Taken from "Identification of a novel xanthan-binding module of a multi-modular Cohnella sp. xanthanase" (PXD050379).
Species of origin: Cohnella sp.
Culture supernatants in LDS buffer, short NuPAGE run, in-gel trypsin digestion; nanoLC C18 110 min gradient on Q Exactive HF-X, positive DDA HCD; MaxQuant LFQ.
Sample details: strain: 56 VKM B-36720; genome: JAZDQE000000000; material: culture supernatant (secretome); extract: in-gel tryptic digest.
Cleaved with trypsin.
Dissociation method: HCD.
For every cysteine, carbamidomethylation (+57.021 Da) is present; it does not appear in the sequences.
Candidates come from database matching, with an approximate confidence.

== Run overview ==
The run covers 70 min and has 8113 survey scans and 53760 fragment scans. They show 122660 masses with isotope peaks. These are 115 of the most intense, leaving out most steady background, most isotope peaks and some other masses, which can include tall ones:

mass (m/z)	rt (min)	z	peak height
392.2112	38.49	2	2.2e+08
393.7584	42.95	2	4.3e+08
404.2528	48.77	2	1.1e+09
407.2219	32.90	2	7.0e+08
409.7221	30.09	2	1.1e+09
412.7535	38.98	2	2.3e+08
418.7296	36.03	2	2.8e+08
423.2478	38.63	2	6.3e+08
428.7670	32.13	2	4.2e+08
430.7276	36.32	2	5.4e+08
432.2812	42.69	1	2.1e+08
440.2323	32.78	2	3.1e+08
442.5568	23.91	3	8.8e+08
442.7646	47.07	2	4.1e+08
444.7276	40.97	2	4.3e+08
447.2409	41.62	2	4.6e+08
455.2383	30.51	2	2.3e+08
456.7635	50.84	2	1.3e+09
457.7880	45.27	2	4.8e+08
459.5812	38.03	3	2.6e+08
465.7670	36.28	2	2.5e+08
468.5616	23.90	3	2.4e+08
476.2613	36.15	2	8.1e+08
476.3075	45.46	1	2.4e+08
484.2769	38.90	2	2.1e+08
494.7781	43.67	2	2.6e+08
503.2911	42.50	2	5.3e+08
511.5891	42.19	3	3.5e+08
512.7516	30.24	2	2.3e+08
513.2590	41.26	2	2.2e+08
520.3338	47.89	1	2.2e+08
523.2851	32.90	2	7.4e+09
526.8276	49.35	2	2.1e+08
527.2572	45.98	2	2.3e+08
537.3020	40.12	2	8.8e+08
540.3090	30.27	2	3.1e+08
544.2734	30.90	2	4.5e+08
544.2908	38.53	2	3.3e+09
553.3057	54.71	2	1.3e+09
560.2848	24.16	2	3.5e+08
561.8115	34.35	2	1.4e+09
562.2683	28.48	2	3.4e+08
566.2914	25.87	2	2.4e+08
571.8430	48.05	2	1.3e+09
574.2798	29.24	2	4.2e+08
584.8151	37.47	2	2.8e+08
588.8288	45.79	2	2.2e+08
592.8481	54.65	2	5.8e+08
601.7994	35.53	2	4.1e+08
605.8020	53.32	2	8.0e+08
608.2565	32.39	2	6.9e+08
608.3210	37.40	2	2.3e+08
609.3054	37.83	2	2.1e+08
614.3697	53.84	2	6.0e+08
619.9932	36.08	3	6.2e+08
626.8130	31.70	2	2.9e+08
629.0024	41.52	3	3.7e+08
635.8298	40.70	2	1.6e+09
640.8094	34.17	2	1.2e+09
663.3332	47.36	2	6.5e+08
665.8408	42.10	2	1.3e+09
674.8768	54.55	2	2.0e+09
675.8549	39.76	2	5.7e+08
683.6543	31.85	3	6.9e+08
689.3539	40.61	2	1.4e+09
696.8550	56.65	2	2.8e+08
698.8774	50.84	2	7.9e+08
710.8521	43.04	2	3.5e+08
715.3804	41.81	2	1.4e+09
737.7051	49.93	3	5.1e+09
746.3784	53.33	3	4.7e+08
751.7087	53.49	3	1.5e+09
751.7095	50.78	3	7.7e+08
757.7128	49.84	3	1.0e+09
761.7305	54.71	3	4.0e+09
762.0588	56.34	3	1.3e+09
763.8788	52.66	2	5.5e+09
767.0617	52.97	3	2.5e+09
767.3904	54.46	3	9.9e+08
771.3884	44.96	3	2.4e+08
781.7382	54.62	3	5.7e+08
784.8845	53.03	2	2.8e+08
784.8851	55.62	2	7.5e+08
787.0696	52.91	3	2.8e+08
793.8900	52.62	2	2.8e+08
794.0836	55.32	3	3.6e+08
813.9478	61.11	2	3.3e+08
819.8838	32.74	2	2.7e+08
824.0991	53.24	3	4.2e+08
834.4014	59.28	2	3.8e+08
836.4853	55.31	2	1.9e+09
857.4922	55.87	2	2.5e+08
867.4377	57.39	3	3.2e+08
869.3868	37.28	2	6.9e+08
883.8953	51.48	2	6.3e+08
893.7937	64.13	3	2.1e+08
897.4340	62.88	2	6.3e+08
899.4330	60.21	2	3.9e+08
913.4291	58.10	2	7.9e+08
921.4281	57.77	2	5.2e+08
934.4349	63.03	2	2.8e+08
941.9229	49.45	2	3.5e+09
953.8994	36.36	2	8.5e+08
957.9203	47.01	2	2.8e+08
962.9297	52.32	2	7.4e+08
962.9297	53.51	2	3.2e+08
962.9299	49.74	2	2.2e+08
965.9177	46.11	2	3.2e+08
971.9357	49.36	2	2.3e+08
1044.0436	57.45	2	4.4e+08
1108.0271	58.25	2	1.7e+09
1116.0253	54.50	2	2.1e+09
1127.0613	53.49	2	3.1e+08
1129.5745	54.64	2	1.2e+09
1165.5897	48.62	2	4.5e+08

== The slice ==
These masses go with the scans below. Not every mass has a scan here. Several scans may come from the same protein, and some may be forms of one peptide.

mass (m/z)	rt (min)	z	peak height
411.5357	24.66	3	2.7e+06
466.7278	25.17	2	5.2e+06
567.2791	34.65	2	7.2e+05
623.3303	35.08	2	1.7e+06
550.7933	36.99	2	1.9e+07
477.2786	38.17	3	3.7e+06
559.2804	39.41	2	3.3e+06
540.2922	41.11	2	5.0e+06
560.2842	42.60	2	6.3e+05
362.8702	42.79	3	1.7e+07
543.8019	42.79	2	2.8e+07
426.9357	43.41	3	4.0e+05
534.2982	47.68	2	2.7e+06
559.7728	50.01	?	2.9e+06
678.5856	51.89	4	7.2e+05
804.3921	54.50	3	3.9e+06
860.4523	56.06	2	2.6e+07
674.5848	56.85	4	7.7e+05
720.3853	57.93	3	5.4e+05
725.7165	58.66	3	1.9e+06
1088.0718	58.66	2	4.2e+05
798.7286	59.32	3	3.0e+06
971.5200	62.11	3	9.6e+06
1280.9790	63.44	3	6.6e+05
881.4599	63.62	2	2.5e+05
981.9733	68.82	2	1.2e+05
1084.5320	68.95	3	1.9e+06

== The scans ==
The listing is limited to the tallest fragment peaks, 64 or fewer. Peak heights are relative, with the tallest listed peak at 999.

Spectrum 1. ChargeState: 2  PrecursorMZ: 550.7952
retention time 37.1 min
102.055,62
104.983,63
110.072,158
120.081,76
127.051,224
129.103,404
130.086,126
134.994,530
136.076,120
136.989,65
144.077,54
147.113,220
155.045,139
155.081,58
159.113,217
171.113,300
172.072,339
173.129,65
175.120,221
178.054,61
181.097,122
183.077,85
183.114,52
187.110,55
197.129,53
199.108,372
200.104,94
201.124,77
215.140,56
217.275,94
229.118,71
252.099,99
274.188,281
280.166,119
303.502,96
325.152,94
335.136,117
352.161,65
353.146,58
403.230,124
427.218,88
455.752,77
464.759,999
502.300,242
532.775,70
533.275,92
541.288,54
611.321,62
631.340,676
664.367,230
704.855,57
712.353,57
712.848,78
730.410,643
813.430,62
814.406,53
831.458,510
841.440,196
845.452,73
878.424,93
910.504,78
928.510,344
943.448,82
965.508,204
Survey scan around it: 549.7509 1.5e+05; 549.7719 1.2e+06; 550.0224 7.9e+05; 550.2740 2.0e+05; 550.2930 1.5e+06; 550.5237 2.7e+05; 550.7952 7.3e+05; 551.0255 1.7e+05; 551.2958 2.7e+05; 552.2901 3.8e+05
Interpretation: GNPTVEVEVR at M+1
How sure: very strong, 99%
Alternative assignments: none
Fragment annotation: y1+ at 175.120, y2+ at 274.188, y3+ at 403.230, y4+ at 502.300, y5+ at 631.340, y6+ at 730.410, y7+ at 831.458, y8+ at 928.510, y8++ at 464.759, b2+ at 172.072, y8-H2O+ at 910.504, y8-H2O++ at 455.752, b2-NH3+ at 155.045, b3-NH3+ at 252.099, b4-H2O+ at 352.161, b4-NH3+ at 353.146, a2+ at 144.077, p-H2O++ at 541.288, int PT-CO at 171.113, int TV-CO at 173.129, int PT-H2O at 181.097, int TV-H2O at 183.114, int PT at 199.108, int TV at 201.124, int VE at 229.118, int PTVE at 427.218, imm(E) at 102.055

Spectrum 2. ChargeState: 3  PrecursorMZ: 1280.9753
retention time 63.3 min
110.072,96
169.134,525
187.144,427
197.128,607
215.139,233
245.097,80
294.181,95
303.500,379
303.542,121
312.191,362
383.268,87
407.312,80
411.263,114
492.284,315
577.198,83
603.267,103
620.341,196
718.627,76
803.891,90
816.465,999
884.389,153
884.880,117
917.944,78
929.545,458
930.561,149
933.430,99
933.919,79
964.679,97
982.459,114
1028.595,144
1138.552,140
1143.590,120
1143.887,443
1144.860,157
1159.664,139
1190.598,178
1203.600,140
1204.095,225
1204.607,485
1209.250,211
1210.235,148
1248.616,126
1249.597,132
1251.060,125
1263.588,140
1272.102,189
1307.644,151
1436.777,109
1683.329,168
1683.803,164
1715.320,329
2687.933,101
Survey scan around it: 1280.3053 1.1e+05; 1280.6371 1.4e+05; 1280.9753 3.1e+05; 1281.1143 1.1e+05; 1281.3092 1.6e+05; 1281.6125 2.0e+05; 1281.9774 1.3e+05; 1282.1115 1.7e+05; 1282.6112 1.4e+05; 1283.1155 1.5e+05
Interpretation: TLPVPM[Oxidation]MNIVNGGAHADNN[Deamidated]VDVQEFMVLPVGAPTFK at M+1
How sure: very weak, 30%
Alternative assignments: TLPVPM[Oxidation]MNIVNGGAHADN[Deamidated]NVDVQEFMVLPVGAPTFK at M+1 (very weak, 20%); TLPVPM[Oxidation]MNIVN[Deamidated]GGAHADNNVDVQEFMVLPVGAPTFK at M+1 (very weak, 15%); TLPVPM[Oxidation]MN[Deamidated]IVNGGAHADNNVDVQEFMVLPVGAPTFK at M+1 (very weak, 15%)
Fragment annotation (first sequence): y2+ at 294.181, y4+ at 492.284, y6+ at 620.341, y8+ at 816.465, y9+ at 929.545, y11+ at 1159.664, y25++ at 1307.644, y32++ at 1715.320, y34+++ at 1209.250, b2+ at 215.139, b3+ at 312.191, b4+ at 411.263, b19++ at 982.459, y32-CH4SO++ at 1683.329, b2-H2O+ at 197.128, a2+ at 187.144, a4+ at 383.268, int PM[Oxidation] at 245.097, int PM[Oxidation]MNI at 603.267, imm(H) at 110.072

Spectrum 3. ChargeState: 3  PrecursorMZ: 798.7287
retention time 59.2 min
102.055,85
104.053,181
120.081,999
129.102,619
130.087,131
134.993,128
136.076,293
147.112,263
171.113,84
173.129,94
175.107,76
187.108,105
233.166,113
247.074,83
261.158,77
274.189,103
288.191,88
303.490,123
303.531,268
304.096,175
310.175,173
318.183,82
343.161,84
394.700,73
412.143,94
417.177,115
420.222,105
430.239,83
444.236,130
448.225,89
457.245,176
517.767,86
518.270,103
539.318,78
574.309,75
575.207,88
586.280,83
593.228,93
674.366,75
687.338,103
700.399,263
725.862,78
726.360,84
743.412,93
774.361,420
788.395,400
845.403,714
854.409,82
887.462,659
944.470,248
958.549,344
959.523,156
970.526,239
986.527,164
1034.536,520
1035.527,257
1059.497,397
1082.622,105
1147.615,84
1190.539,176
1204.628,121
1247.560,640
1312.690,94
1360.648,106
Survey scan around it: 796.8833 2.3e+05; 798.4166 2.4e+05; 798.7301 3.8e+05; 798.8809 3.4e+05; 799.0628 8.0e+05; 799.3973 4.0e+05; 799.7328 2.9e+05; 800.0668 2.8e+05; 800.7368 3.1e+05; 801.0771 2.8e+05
Interpretation: AGYKPGVDVFLGMDVASTEFYK
How sure: very strong, 99%
Alternative assignments: none
Fragment annotation: y1+ at 147.112, y2+ at 310.175, y3+ at 457.245, y4+ at 586.280, y5+ at 687.338, y6+ at 774.361, y7+ at 845.403, y8+ at 944.470, y9+ at 1059.497, y10+ at 1190.539, y11+ at 1247.560, y12+ at 1360.648, b4+ at 420.222, b6+ at 574.309, b8+ at 788.395, b8++ at 394.700, b9+ at 887.462, b9++ at 444.236, b10+ at 1034.536, b10++ at 517.767, b11+ at 1147.615, b12+ at 1204.628, b14++ at 725.862, b17++ at 854.409, y1-H2O+ at 129.102, y1-NH3+ at 130.087, int LG at 171.113, int FL-CO at 233.166, int MD at 247.074, int FL at 261.158, int GMD at 304.096, int FLG at 318.183, int LGMD at 417.177, imm(E) at 102.055, imm(M) at 104.053, imm(F) at 120.081, imm(Y) at 136.076, b10++ 13C at 518.270, b14++ 13C at 726.360

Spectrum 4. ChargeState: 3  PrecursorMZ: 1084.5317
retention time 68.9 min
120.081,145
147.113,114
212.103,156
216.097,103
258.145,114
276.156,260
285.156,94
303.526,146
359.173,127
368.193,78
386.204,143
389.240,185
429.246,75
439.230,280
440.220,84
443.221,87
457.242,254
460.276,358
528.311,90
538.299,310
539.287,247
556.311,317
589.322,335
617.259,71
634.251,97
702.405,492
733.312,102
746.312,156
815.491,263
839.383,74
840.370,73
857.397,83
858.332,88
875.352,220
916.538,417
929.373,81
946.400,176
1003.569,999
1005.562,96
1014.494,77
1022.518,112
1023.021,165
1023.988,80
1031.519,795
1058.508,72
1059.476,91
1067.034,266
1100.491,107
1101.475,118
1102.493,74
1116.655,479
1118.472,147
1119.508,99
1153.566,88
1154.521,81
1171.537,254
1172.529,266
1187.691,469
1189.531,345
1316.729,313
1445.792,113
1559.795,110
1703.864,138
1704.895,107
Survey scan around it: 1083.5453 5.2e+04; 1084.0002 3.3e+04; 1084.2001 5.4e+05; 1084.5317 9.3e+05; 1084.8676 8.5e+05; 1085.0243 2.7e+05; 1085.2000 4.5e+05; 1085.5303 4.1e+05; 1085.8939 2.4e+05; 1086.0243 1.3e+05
Interpretation: GLNTAVGDEGGFAPNFGSNEEALSTIIEAIEK at M+1
How sure: very strong, 99%
Alternative assignments: none
Fragment annotation: y1+ at 147.113, y2+ at 276.156, y3+ at 389.240, y4+ at 460.276, y5+ at 589.322, y6+ at 702.405, y7+ at 815.491, y8+ at 916.538, y9+ at 1003.569, y10+ at 1116.655, y11+ at 1187.691, y12+ at 1316.729, y13+ at 1445.792, y16+ at 1703.864, y19++ at 1031.519, y20++ at 1067.034, b3+ at 285.156, b4+ at 386.204, b5+ at 457.242, b6+ at 556.311, b9+ at 857.397, y2-H2O+ at 258.145, y19-H2O++ at 1022.518, y19-NH3++ at 1023.021, b4-H2O+ at 368.193, b5-H2O+ at 439.230, b5-NH3+ at 440.220, b6-H2O+ at 538.299, b6-NH3+ at 539.287, b9-H2O+ at 839.383, b9-NH3+ at 840.370, b12-H2O+ at 1100.491, b12-NH3+ at 1101.475, b13-H2O+ at 1171.537, b13-NH3+ at 1172.529, a5+ at 429.246, a6+ at 528.311, int PN at 212.103, int NT at 216.097, int PNF at 359.173, imm(F) at 120.081

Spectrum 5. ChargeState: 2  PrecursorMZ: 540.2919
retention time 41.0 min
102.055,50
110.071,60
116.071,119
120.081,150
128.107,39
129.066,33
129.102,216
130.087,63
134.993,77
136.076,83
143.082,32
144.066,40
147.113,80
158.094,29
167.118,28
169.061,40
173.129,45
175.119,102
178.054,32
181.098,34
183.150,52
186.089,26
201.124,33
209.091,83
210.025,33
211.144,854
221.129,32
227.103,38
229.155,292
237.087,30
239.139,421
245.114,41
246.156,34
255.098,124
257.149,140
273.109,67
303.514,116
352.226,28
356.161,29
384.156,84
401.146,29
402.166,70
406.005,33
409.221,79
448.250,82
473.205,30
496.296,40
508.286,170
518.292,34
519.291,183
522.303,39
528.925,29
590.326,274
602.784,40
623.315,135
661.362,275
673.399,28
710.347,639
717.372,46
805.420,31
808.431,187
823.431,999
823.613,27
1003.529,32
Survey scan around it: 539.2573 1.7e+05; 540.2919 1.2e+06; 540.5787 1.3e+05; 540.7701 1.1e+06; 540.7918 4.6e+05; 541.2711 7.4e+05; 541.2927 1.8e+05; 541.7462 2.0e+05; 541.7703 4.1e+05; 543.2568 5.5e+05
Interpretation: [Acetyl]-TIISDVYAR
How sure: very strong, 99%
Alternative assignments: none
Fragment annotation: y1+ at 175.119, y2+ at 246.156, y3+ at 409.221, y4+ at 508.286, y5+ at 623.315, y6+ at 710.347, y7+ at 823.431, b1+ at 144.066, b2+ at 257.149, y1-NH3+ at 158.094, y7-H2O+ at 805.420, b2-H2O+ at 239.139, b3-H2O+ at 352.226, a1+ at 116.071, a2+ at 229.155, int IS-CO at 173.129, int IS at 201.124, imm(Y) at 136.076

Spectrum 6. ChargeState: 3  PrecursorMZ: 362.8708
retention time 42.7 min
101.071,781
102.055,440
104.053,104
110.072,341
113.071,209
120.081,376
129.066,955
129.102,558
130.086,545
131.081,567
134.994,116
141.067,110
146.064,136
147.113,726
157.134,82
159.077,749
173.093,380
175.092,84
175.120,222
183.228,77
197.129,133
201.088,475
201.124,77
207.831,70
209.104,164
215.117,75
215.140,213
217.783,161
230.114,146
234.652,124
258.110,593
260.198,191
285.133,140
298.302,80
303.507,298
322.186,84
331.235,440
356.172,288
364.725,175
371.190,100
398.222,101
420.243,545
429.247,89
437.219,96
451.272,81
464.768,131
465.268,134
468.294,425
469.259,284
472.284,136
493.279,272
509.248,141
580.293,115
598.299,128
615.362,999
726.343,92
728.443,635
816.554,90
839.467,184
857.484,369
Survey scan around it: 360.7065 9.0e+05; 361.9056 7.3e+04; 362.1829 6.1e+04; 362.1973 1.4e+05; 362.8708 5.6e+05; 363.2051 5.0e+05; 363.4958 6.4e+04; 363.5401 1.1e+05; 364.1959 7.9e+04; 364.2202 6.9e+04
Interpretation: AGTEIFHALK
How sure: very strong, 99%
Alternative assignments: none
Fragment annotation: y1+ at 147.113, y2+ at 260.198, y3+ at 331.235, y4+ at 468.294, y4++ at 234.652, y5+ at 615.362, y6+ at 728.443, y6++ at 364.725, y7+ at 857.484, y7++ at 429.247, b2+ at 129.066, b3+ at 230.114, y1-H2O+ at 129.102, y1-NH3+ at 130.086, y4-NH3+ at 451.272, y7-H2O++ at 420.243, a2+ at 101.071, int GT-CO at 131.081, int GT-H2O at 141.067, int GT at 159.077, int HA at 209.104, int FH at 285.133, int HAL at 322.186, int FHA at 356.172, int IFH at 398.222, int IFHA at 469.259, imm(E) at 102.055, imm(H) at 110.072, imm(F) at 120.081

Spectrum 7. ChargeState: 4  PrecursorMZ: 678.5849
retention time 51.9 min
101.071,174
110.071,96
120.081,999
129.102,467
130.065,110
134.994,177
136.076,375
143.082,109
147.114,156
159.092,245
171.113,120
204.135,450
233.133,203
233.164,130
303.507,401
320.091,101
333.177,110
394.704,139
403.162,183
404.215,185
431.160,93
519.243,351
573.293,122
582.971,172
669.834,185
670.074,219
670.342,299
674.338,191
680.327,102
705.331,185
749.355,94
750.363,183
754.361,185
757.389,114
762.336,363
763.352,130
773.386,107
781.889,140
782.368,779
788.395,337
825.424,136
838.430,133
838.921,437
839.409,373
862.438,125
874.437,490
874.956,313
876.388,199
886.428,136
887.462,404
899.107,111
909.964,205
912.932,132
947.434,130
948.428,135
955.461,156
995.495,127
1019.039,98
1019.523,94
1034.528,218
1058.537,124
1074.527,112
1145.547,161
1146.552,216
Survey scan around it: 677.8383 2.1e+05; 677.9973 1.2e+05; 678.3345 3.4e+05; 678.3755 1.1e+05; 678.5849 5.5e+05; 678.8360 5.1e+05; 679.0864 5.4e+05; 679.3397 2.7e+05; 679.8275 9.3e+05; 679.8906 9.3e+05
Interpretation: AGYKPGVDVFLGM[Oxidation]DVASTEFYKDGK at M+1
How sure: very strong, 99%
Alternative assignments: none
Fragment annotation: y1+ at 147.114, y2+ at 204.135, y6+ at 757.389, y7+ at 886.428, y9+ at 1074.527, y10+ at 1145.547, y12++ at 680.327, y14++ at 782.368, b8+ at 788.395, b8++ at 394.704, b9+ at 887.462, b10+ at 1034.528, b17++ at 862.438, b18++ at 912.932, y1-H2O+ at 129.102, a2+ at 101.071, int GM[Oxidation]D at 320.091, imm(F) at 120.081, imm(Y) at 136.076, y10+ 13C at 1146.552

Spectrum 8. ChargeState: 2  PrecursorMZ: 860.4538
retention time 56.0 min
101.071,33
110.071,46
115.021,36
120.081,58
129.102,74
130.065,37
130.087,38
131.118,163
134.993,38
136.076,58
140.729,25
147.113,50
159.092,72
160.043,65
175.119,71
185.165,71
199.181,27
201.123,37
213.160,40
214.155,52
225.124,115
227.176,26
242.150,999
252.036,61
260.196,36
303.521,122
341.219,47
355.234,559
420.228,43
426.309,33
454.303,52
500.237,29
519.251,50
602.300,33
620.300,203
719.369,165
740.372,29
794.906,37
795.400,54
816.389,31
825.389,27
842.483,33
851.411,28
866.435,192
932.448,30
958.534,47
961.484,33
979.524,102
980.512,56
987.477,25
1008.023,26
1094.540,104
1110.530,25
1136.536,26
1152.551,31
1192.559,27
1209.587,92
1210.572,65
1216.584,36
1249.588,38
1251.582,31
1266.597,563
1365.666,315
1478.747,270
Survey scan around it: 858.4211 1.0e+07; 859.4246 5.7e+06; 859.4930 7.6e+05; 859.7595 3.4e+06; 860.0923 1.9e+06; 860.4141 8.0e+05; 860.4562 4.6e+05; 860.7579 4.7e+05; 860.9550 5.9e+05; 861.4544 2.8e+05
Interpretation: IQLVGDDLFVTNTER
How sure: very strong, 99%
Alternative assignments: none
Fragment annotation: y1+ at 175.119, y4+ at 519.251, y5+ at 620.300, y6+ at 719.369, y7+ at 866.435, y8+ at 979.524, y9+ at 1094.540, y11+ at 1266.597, y12+ at 1365.666, y13+ at 1478.747, b2+ at 242.150, b3+ at 355.234, b4+ at 454.303, y10-NH3+ at 1192.559, y14-H2O++ at 794.906, y14-NH3++ at 795.400, b2-NH3+ at 225.124, a2+ at 214.155, a4+ at 426.309, int LV-CO at 185.165, int VT at 201.123, int LV at 213.160, int QLV at 341.219, imm(Q) at 101.071, imm(F) at 120.081

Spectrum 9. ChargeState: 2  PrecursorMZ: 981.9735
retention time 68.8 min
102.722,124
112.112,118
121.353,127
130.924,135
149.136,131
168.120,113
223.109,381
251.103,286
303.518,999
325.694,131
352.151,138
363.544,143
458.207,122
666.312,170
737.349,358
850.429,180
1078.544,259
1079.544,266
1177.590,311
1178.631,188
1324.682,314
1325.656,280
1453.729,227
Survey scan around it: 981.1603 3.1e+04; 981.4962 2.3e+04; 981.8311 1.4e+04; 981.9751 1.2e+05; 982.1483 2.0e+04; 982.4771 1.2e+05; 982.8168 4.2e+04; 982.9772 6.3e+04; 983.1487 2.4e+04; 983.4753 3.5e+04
Interpretation: SYTSAEFVDLLASW[Dioxidation]VDK
How sure: strong, 85%
Alternative assignments: none
Fragment annotation: y5+ at 666.312, y6+ at 737.349, y7+ at 850.429, y9+ at 1078.544, y11+ at 1324.682, y12+ at 1453.729, b2+ at 251.103, b3+ at 352.151, a2+ at 223.109, y9+ 13C at 1079.544

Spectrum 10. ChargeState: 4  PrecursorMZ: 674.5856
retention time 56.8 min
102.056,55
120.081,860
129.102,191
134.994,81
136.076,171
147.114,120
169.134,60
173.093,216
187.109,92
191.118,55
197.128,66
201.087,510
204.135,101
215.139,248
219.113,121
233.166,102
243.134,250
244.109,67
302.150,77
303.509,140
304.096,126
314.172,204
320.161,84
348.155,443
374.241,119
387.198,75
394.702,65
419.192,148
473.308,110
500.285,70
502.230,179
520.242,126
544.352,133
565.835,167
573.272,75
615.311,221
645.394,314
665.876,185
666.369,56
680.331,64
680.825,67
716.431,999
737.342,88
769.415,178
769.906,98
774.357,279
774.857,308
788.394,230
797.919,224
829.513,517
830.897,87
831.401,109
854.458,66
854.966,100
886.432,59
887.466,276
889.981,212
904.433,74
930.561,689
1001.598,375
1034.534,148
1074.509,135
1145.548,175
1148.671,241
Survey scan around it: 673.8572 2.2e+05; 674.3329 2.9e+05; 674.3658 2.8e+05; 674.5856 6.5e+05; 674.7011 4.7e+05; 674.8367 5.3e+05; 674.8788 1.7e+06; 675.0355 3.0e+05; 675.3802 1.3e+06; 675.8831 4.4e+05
Interpretation: AGYKPGVDVFLGMDVASTEFYKDGK at M+1
How sure: strong, 90%
Alternative assignments: none
Fragment annotation: y1+ at 147.114, y2+ at 204.135, y7+ at 886.432, y9+ at 1074.509, y10+ at 1145.548, y10++ at 573.272, y12++ at 680.331, y14++ at 774.357, y15++ at 830.897, y16++ at 904.433, b8+ at 788.394, b8++ at 394.702, b9+ at 887.466, b10+ at 1034.534, y1-H2O+ at 129.102, y2-NH3+ at 187.109, y13-NH3++ at 737.342, int GMD at 304.096, int VDV at 314.172, int PGVDVF at 615.311, imm(E) at 102.056, imm(F) at 120.081, imm(Y) at 136.076, y14++ 13C at 774.857, y15++ 13C at 831.401

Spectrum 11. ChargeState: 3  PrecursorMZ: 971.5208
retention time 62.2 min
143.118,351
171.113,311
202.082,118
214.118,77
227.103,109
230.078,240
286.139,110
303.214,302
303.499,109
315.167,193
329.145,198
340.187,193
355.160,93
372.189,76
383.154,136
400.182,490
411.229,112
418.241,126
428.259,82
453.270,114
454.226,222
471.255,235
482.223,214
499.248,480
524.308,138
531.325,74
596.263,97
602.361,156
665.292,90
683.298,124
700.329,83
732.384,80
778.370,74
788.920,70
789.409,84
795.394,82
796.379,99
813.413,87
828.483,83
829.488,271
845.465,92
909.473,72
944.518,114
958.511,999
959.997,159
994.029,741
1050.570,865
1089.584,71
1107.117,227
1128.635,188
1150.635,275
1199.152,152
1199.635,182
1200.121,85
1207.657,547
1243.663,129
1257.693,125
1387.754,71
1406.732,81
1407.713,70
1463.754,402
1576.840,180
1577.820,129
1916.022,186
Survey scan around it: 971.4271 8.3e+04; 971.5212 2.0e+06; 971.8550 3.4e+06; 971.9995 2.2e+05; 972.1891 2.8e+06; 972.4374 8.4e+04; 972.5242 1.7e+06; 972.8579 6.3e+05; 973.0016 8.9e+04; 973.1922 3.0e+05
Interpretation: AVDNVNSIIAPEIIGYDALDQVAIDRK
How sure: very strong, 99%
Alternative assignments: none
Fragment annotation: y2+ at 303.214, y3+ at 418.241, y4+ at 531.325, y5+ at 602.361, y7+ at 829.488, y8+ at 944.518, y10+ at 1128.635, y11+ at 1243.663, y12+ at 1406.732, y13+ at 1463.754, y13++ at 732.384, y14+ at 1576.840, y14++ at 788.920, y15++ at 845.465, y17+ at 1916.022, y17++ at 958.511, y18++ at 994.029, y19++ at 1050.570, y20++ at 1107.117, y21++ at 1150.635, y22++ at 1207.657, b2+ at 171.113, b3+ at 286.139, b4+ at 400.182, b5+ at 499.248, b7+ at 700.329, b8+ at 813.413, y22-NH3++ at 1199.152, b4-NH3+ at 383.154, b5-NH3+ at 482.223, b6-NH3+ at 596.263, b7-NH3+ at 683.298, b8-H2O+ at 795.394, b8-NH3+ at 796.379, b9-NH3+ at 909.473, a2+ at 143.118, a4+ at 372.189, a5+ at 471.255, int NS at 202.082, int NV at 214.118, int PE at 227.103, int DN at 230.078, int NSI at 315.167, int VDN at 329.145, int PEI at 340.187, int PEII at 453.270

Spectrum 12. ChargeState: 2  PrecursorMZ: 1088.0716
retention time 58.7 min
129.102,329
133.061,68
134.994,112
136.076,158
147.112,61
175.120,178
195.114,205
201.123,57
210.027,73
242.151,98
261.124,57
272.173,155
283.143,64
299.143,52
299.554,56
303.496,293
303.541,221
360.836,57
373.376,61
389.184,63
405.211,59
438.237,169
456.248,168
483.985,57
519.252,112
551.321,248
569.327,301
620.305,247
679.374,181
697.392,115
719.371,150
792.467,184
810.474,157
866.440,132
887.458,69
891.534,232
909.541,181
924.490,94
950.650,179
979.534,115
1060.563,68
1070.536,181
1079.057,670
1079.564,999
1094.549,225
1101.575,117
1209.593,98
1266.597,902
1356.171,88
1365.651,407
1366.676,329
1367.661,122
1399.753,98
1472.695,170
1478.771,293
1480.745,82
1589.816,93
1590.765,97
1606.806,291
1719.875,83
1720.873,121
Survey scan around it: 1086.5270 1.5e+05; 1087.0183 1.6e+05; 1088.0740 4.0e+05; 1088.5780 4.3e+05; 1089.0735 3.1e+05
Against scan 8, this peptide measures about 455.24 Da heavier. Shared peaks include that scan's y5+, y6+, y7+, y8+, y9+, y11+, y12+ and y13+. Shifted by that mass: that scan's b2+ to 697.392 (b6+ here), b3+ to 810.474 (b7+ here), b4+ to 909.541 (b8+ here).
Interpretation: [Acetyl]-LGDKIQLVGDDLFVTNTER
How sure: strong, 90%
Alternative assignments: none
Fragment annotation: y1+ at 175.120, y3+ at 405.211, y4+ at 519.252, y5+ at 620.305, y6+ at 719.371, y7+ at 866.440, y8+ at 979.534, y9+ at 1094.549, y10+ at 1209.593, y11+ at 1266.597, y12+ at 1365.651, y13+ at 1478.771, y14+ at 1606.806, y15+ at 1719.875, y16++ at 924.490, b4+ at 456.248, b5+ at 569.327, b6+ at 697.392, b7+ at 810.474, b8+ at 909.541, b2-H2O+ at 195.114, b4-H2O+ at 438.237, b5-H2O+ at 551.321, b6-H2O+ at 679.374, b7-H2O+ at 792.467, b8-H2O+ at 891.534, p-H2O++ at 1079.057, p-NH3++ at 1079.564, int VT at 201.123, int IQ at 242.151, y15+ 13C at 1720.873

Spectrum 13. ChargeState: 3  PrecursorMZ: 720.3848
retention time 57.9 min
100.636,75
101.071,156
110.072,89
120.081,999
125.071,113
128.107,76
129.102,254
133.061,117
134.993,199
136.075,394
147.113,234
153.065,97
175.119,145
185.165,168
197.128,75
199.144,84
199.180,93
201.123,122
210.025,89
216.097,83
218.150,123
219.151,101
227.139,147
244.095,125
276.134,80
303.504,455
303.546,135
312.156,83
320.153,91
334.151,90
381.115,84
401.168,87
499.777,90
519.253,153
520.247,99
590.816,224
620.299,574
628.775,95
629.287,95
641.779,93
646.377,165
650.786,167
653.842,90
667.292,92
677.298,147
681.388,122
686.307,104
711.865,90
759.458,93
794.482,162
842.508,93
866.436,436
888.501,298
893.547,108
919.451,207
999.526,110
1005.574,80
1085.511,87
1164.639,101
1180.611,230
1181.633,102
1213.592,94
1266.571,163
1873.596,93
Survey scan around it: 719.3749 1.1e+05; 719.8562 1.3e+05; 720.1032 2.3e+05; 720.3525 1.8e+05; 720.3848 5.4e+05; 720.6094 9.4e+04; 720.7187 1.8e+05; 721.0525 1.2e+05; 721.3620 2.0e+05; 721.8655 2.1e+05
Compared with scan 12, the neutral mass is about 16.00 Da lighter. Shared peaks include that scan's y1+, y4+, y5+ and y7+. Shifted by that mass: scan 12's b6+ to 681.388, b7+ to 794.482, b8+ to 893.547.
Interpretation: [Delta:H(2)C(2)]-LGDKIQLVGDDLFVTNTER
How sure: moderate, 80%
Alternative assignments: none
Fragment annotation: y1+ at 175.119, y4+ at 519.253, y5+ at 620.299, y7+ at 866.436, b2+ at 197.128, b3+ at 312.156, b6+ at 681.388, b7+ at 794.482, b8+ at 893.547, b11+ at 1180.611, b11++ at 590.816, int GDDL at 401.168, imm(Q) at 101.071, imm(F) at 120.081

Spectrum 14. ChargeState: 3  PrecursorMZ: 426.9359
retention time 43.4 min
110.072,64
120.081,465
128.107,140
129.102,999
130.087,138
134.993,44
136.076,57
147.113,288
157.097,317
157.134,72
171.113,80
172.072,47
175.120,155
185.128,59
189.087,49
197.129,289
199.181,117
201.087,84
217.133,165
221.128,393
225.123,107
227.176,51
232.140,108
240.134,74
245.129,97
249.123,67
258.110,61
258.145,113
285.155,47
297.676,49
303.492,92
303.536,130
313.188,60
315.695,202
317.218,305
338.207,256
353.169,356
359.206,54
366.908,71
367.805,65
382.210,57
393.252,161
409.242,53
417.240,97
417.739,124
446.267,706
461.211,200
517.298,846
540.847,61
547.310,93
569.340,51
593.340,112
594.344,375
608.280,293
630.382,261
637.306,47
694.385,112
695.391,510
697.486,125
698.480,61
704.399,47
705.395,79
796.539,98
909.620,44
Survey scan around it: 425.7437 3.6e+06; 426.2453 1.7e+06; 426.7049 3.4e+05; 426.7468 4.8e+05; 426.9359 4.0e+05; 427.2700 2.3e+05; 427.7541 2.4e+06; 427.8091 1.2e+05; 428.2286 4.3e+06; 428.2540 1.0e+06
Interpretation: TPGNIVAIRPLK
How sure: strong, 90%
Alternative assignments: none
Fragment annotation: y1+ at 147.113, y7+ at 796.539, y8+ at 909.620, y10++ at 540.847, y11+++ at 393.252, y1-H2O+ at 129.102, y1-NH3+ at 130.087, a2+ at 171.113

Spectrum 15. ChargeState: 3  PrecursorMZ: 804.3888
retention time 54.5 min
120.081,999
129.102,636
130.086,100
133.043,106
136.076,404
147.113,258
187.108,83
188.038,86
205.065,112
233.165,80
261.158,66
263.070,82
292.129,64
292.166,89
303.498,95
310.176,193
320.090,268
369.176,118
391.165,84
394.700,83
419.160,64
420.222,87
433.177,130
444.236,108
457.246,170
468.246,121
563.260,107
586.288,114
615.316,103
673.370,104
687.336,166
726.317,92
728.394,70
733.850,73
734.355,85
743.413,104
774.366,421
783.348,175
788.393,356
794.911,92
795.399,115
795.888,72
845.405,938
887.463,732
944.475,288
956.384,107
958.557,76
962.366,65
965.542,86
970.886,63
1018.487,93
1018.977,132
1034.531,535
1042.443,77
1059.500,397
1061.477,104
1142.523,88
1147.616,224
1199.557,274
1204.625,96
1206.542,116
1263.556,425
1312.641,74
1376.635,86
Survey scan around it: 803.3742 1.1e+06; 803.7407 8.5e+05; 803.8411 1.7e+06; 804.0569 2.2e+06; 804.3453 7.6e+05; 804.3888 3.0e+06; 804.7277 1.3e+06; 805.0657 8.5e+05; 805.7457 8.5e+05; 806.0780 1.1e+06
Interpretation: AGYKPGVDVFLGM[Oxidation]DVASTEFYK at M+1
How sure: strong, 90%
Alternative assignments: none
Fragment annotation: y1+ at 147.113, y2+ at 310.176, y3+ at 457.246, y4+ at 586.288, y5+ at 687.336, y6+ at 774.366, y7+ at 845.405, y8+ at 944.475, y9+ at 1059.500, y10+ at 1206.542, y11+ at 1263.556, y12+ at 1376.635, b3+ at 292.129, b4+ at 420.222, b7+ at 673.370, b8+ at 788.393, b8++ at 394.700, b9+ at 887.463, b9++ at 444.236, b10+ at 1034.531, b11+ at 1147.616, b14++ at 733.850, y1-H2O+ at 129.102, y1-NH3+ at 130.086, y2-H2O+ at 292.166, y11-CH4SO+ at 1199.557, y12-CH4SO+ at 1312.641, int GM[Oxidation] at 205.065, int FL-CO at 233.165, int FL at 261.158, int M[Oxidation]D at 263.070, int GM[Oxidation]D at 320.090, int PGVD at 369.176, int GM[Oxidation]DV at 419.160, int LGM[Oxidation]D at 433.177, int PGVDV at 468.246, int PGVDVF at 615.316, imm(F) at 120.081, imm(Y) at 136.076, b14++ 13C at 734.355

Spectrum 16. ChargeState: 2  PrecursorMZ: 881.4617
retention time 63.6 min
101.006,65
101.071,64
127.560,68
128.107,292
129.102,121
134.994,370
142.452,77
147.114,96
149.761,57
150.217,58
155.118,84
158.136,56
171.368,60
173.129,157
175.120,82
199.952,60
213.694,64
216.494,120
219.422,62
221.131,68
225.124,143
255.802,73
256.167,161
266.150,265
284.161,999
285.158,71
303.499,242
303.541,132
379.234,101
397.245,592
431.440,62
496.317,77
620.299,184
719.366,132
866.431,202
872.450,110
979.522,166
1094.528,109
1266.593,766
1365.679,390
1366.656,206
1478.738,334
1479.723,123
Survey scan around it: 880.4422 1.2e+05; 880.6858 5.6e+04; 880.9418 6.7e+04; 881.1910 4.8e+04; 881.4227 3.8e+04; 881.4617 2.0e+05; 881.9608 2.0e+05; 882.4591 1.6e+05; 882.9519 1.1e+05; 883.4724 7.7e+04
Against scan 8, the neutral mass is about 42.02 Da heavier. Recurring here: scan 8's y5+, y6+, y7+, y8+, y9+, y11+, y12+ and y13+. Shifted by that mass: scan 8's b2+ to 284.161, b3+ to 397.245, b4+ to 496.317.
Interpretation: [Acetyl]-IQLVGDDLFVTNTER
How sure: strong, 85%
Alternative assignments: none
Fragment annotation: y1+ at 175.120, y5+ at 620.299, y6+ at 719.366, y7+ at 866.431, y8+ at 979.522, y9+ at 1094.528, y11+ at 1266.593, y12+ at 1365.679, y13+ at 1478.738, b2+ at 284.161, b3+ at 397.245, b4+ at 496.317, b2-H2O+ at 266.150, b3-H2O+ at 379.234, a1+ at 128.107, a2+ at 256.167, p-H2O++ at 872.450, imm(Q) at 101.071

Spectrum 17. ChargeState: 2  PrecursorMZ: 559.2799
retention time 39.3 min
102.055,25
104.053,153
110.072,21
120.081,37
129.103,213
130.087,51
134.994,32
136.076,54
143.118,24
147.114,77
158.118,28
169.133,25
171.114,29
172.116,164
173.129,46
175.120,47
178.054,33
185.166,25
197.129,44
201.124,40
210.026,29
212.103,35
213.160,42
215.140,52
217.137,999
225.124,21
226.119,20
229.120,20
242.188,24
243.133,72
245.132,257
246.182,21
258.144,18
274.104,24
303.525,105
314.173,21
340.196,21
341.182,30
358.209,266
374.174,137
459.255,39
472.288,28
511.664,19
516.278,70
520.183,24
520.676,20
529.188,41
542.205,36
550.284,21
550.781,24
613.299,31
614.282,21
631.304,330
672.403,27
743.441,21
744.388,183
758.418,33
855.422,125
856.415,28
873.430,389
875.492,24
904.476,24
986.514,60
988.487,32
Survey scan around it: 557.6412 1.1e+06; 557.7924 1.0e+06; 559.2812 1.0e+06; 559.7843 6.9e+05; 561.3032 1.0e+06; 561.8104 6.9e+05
Interpretation: MIELDGTPNK
How sure: very strong, 99%
Alternative assignments: none
Fragment annotation: y1+ at 147.114, y3+ at 358.209, y4+ at 459.255, y5+ at 516.278, y6+ at 631.304, y7+ at 744.388, y8+ at 873.430, y9+ at 986.514, b2+ at 245.132, b3+ at 374.174, y1-H2O+ at 129.103, y1-NH3+ at 130.087, y3-H2O+ at 340.196, y3-NH3+ at 341.182, y6-H2O+ at 613.299, y6-NH3+ at 614.282, y8-H2O+ at 855.422, a2+ at 217.137, int LD-CO at 201.124, int PN at 212.103, int IE-CO at 215.140, int IE-H2O at 225.124, int LD at 229.120, int IE at 243.133, int DGT at 274.104, imm(E) at 102.055, imm(M) at 104.053

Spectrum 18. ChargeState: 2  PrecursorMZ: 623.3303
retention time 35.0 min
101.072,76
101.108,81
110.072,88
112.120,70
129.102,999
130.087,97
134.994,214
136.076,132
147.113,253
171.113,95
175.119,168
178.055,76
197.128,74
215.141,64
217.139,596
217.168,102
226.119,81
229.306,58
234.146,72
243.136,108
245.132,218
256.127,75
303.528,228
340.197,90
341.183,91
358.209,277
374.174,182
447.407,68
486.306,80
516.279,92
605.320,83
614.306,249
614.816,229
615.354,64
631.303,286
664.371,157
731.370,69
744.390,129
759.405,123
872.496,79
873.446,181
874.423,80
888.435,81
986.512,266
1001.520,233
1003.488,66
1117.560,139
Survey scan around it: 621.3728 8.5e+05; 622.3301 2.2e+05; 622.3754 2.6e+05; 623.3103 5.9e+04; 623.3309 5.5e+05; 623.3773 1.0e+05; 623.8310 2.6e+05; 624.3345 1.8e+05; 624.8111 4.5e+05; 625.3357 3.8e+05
Relative to scan 17, this peptide measures about 128.10 Da heavier. Recurring here: that scan's y1+, y3+, y5+, y6+, y7+, y8+ and y9+.
Interpretation: KMIELDGTPNK
How sure: very strong, 99%
Alternative assignments: none
Fragment annotation: y1+ at 147.113, y3+ at 358.209, y5+ at 516.279, y6+ at 631.303, y7+ at 744.390, y8+ at 873.446, y9+ at 986.512, y10+ at 1117.560, b5+ at 615.354, b8+ at 888.435, y1-H2O+ at 129.102, y1-NH3+ at 130.087, y3-H2O+ at 340.197, y3-NH3+ at 341.183, a1+ at 101.108, p-NH3++ at 614.816, int MIE at 374.174

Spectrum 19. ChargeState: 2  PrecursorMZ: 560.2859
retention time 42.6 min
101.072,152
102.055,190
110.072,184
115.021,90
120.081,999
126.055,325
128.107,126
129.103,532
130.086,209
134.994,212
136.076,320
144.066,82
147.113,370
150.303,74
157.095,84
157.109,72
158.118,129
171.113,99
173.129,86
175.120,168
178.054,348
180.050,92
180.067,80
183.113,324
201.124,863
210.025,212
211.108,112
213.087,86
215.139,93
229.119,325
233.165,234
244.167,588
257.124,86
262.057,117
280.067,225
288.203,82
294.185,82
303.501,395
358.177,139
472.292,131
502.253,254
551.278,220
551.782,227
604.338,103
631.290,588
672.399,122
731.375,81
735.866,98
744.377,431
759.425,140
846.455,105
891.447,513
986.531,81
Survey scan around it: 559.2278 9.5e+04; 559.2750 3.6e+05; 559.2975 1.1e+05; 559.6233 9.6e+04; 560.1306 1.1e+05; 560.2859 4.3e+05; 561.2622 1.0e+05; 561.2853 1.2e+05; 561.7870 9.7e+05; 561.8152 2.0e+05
Interpretation: EVFLEEEPK
How sure: very strong, 99%
Alternative assignments: none
Fragment annotation: y1+ at 147.113, y2+ at 244.167, y4+ at 502.253, y5+ at 631.290, y6+ at 744.377, y7+ at 891.447, b2+ at 229.119, y1-H2O+ at 129.103, y1-NH3+ at 130.086, b2-H2O+ at 211.108, b3-H2O+ at 358.177, a1+ at 102.055, a2+ at 201.124, p-H2O++ at 551.278, imm(F) at 120.081, p-H2O++ 13C at 551.782

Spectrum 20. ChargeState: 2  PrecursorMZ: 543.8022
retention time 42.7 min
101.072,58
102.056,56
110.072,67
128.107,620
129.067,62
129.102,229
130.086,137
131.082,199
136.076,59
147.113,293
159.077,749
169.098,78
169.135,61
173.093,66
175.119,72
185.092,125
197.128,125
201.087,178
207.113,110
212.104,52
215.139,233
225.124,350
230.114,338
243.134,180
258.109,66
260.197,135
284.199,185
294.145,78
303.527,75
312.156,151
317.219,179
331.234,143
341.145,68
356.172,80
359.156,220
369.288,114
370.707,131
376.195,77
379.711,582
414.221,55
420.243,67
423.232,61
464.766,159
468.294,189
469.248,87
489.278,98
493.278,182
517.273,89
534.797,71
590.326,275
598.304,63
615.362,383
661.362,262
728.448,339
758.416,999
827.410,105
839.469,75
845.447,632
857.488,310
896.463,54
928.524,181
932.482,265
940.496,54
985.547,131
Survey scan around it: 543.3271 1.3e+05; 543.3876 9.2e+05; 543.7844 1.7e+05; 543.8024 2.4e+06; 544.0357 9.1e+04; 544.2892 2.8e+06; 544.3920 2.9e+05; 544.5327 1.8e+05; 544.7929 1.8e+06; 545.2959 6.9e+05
Same neutral mass as scan 6, at another charge and at about the same time. The peaks in common include scan 6's b3+, y1+, y2+, y3+, y4+, y5+, y6+ and y7+.
Interpretation: AGTEIFHALK
How sure: very strong, 99%
Alternative assignments: none
Fragment annotation: y1+ at 147.113, y2+ at 260.197, y3+ at 331.234, y4+ at 468.294, y5+ at 615.362, y6+ at 728.448, y7+ at 857.488, b2+ at 129.067, b3+ at 230.114, b4+ at 359.156, b8+ at 827.410, b9+ at 940.496, y1-H2O+ at 129.102, y1-NH3+ at 130.086, y7-H2O++ at 420.243, b3-H2O+ at 212.104, b4-H2O+ at 341.145, a2+ at 101.072, p-H2O++ at 534.797, int FHA at 356.172, imm(E) at 102.056, imm(H) at 110.072

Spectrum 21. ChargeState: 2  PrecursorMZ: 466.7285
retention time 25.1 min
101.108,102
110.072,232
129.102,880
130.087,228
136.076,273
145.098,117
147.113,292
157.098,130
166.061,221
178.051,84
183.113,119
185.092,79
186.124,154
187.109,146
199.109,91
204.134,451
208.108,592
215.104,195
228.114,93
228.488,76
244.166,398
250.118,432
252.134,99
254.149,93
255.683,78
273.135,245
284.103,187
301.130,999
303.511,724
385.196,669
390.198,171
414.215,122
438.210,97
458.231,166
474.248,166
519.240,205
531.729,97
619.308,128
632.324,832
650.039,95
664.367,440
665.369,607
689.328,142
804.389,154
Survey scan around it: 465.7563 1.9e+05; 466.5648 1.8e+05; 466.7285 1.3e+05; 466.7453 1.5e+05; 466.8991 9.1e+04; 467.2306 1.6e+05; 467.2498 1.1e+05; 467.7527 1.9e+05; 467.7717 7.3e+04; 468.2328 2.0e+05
Interpretation: YHLEGEGK
How sure: very strong, 99%
Alternative assignments: none
Fragment annotation: y1+ at 147.113, y2+ at 204.134, y4+ at 390.198, y5+ at 519.240, y6+ at 632.324, y7++ at 385.196, b2+ at 301.130, b3+ at 414.215, y1-H2O+ at 129.102, y1-NH3+ at 130.087, y2-H2O+ at 186.124, y2-NH3+ at 187.109, a2+ at 273.135, imm(K) at 101.108, imm(H) at 110.072, imm(Y) at 136.076

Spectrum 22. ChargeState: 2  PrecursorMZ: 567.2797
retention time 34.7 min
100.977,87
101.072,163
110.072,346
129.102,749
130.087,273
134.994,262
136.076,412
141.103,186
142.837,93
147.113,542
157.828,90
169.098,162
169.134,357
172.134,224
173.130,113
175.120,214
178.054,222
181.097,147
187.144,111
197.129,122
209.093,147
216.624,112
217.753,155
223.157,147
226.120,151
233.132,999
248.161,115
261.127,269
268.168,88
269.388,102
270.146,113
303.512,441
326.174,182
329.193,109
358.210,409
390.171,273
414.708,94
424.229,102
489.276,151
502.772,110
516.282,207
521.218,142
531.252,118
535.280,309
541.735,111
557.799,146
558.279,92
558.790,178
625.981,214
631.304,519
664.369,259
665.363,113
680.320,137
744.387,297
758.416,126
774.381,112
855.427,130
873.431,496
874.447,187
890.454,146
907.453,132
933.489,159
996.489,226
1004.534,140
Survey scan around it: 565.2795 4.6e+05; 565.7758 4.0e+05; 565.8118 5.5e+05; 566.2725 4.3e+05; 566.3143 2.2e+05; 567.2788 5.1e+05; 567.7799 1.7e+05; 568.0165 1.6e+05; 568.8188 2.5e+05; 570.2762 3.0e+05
Relative to scan 17, this peptide measures about 16.00 Da heavier. Shared peaks include that scan's y1+, y3+, y5+, y6+, y7+ and y8+. Shifted by that mass: that scan's b2+ to 261.127, b3+ to 390.171.
Interpretation: M[Oxidation]IELDGTPNK
How sure: very strong, 99%
Alternative assignments: none
Fragment annotation: y1+ at 147.113, y3+ at 358.210, y5+ at 516.282, y6+ at 631.304, y7+ at 744.387, y8+ at 873.431, b2+ at 261.127, b3+ at 390.171, y1-H2O+ at 129.102, y1-NH3+ at 130.087, y8-H2O+ at 855.427, b2-CH4SO+ at 197.129, b3-CH4SO+ at 326.174, a2+ at 233.132, p-CH4SO++ at 535.280, p-H2O++ at 558.279

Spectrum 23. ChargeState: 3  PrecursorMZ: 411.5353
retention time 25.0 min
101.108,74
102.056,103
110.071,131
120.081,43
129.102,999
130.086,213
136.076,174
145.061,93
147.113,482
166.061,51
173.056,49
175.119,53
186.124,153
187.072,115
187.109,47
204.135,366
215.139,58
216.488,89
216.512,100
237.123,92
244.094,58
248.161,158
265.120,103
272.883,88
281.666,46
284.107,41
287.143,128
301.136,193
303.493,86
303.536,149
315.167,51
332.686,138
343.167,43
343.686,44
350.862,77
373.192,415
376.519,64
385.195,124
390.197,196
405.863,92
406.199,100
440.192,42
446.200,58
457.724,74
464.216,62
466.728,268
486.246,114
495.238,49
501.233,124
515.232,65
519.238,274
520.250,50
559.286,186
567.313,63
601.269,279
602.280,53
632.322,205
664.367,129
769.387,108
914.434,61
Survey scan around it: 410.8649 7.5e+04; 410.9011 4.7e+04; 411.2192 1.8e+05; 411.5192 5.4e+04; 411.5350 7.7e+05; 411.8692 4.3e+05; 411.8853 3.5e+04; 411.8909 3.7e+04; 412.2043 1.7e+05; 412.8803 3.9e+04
Compared with scan 21, the neutral mass is about 300.14 Da heavier. Shared peaks include that scan's y1+, y2+, y4+, y5+, y6+ and y7++. Moved by the same mass: scan 21's b2+ to 601.269 (b5+ here).
Interpretation: DGKYHLEGEGK
How sure: very strong, 99%
Alternative assignments: none
Fragment annotation: y1+ at 147.113, y2+ at 204.135, y4+ at 390.197, y5+ at 519.238, y6+ at 632.322, y7+ at 769.387, y7++ at 385.195, y8++ at 466.728, y10++ at 559.286, y10+++ at 373.192, b2+ at 173.056, b4+ at 464.216, b5+ at 601.269, b5++ at 301.136, b9++ at 515.232, y1-H2O+ at 129.102, y1-NH3+ at 130.086, y2-H2O+ at 186.124, y2-NH3+ at 187.109, y3-H2O+ at 315.167, y5-H2O+ at 501.233, y8-H2O+ at 914.434, y8-H2O++ at 457.724, b4-H2O+ at 446.200, a2+ at 145.061, p-NH3+++ at 405.863, int EG at 187.072, int GEG at 244.094, int GKYH at 486.246, imm(K) at 101.108, imm(E) at 102.056, imm(H) at 110.071, imm(Y) at 136.076, p-NH3+++ 13C at 406.199

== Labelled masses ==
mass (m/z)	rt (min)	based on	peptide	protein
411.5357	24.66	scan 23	DGKYHLEGEGK	eno
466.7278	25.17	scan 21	YHLEGEGK	eno
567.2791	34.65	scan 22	M[Oxidation]IELDGTPNK	eno
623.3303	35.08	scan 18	KMIELDGTPNK	eno
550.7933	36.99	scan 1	GNPTVEVEVR at M+1	eno
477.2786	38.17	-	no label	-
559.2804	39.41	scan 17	MIELDGTPNK	eno
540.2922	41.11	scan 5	[Acetyl]-TIISDVYAR	eno
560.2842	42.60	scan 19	EVFLEEEPK	mreB
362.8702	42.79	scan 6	AGTEIFHALK	a variant or close relative of eno
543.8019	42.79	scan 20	AGTEIFHALK	a variant or close relative of eno
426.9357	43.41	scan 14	TPGNIVAIRPLK	a variant or close relative of mreB
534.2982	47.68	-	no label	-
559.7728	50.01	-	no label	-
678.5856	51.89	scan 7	AGYKPGVDVFLGM[Oxidation]DVASTEFYKDGK at M+1	eno
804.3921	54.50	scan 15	AGYKPGVDVFLGM[Oxidation]DVASTEFYK at M+1	eno
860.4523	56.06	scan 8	IQLVGDDLFVTNTER	eno
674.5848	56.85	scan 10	AGYKPGVDVFLGMDVASTEFYKDGK at M+1	eno
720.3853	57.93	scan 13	[Delta:H(2)C(2)]-LGDKIQLVGDDLFVTNTER (uncertain)	eno, if the peptide is right
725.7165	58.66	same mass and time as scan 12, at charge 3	[Acetyl]-LGDKIQLVGDDLFVTNTER	eno
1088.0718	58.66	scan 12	[Acetyl]-LGDKIQLVGDDLFVTNTER	eno
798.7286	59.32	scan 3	AGYKPGVDVFLGMDVASTEFYK	eno
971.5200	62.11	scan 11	AVDNVNSIIAPEIIGYDALDQVAIDRK	eno
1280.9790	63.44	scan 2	TLPVPM[Oxidation]MNIVNGGAHADNN[Deamidated]VDVQEFMVLPVGAPTFK at M+1 (only a guess)	eno, if the peptide is right
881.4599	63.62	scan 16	[Acetyl]-IQLVGDDLFVTNTER	eno
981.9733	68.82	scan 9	SYTSAEFVDLLASW[Dioxidation]VDK	eno
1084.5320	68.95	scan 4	GLNTAVGDEGGFAPNFGSNEEALSTIIEAIEK at M+1	eno

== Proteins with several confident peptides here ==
- Scans 1, 3, 4, 5, 6, 7, 8, 9, 10, 11, 12, 15, 16, 17, 18, 20, 21, 22 and 23: 14 peptides of Enolase (eno, A0ABT6TPL8, Cohnella hashimotonis) or of its close relatives. Scans 2 and 13 may belong here too.
- Scans 14 and 19: 2 peptides of Cell shape-determining protein MreB (mreB, A0ABT6TVC8, Cohnella hashimotonis) or of its close relatives.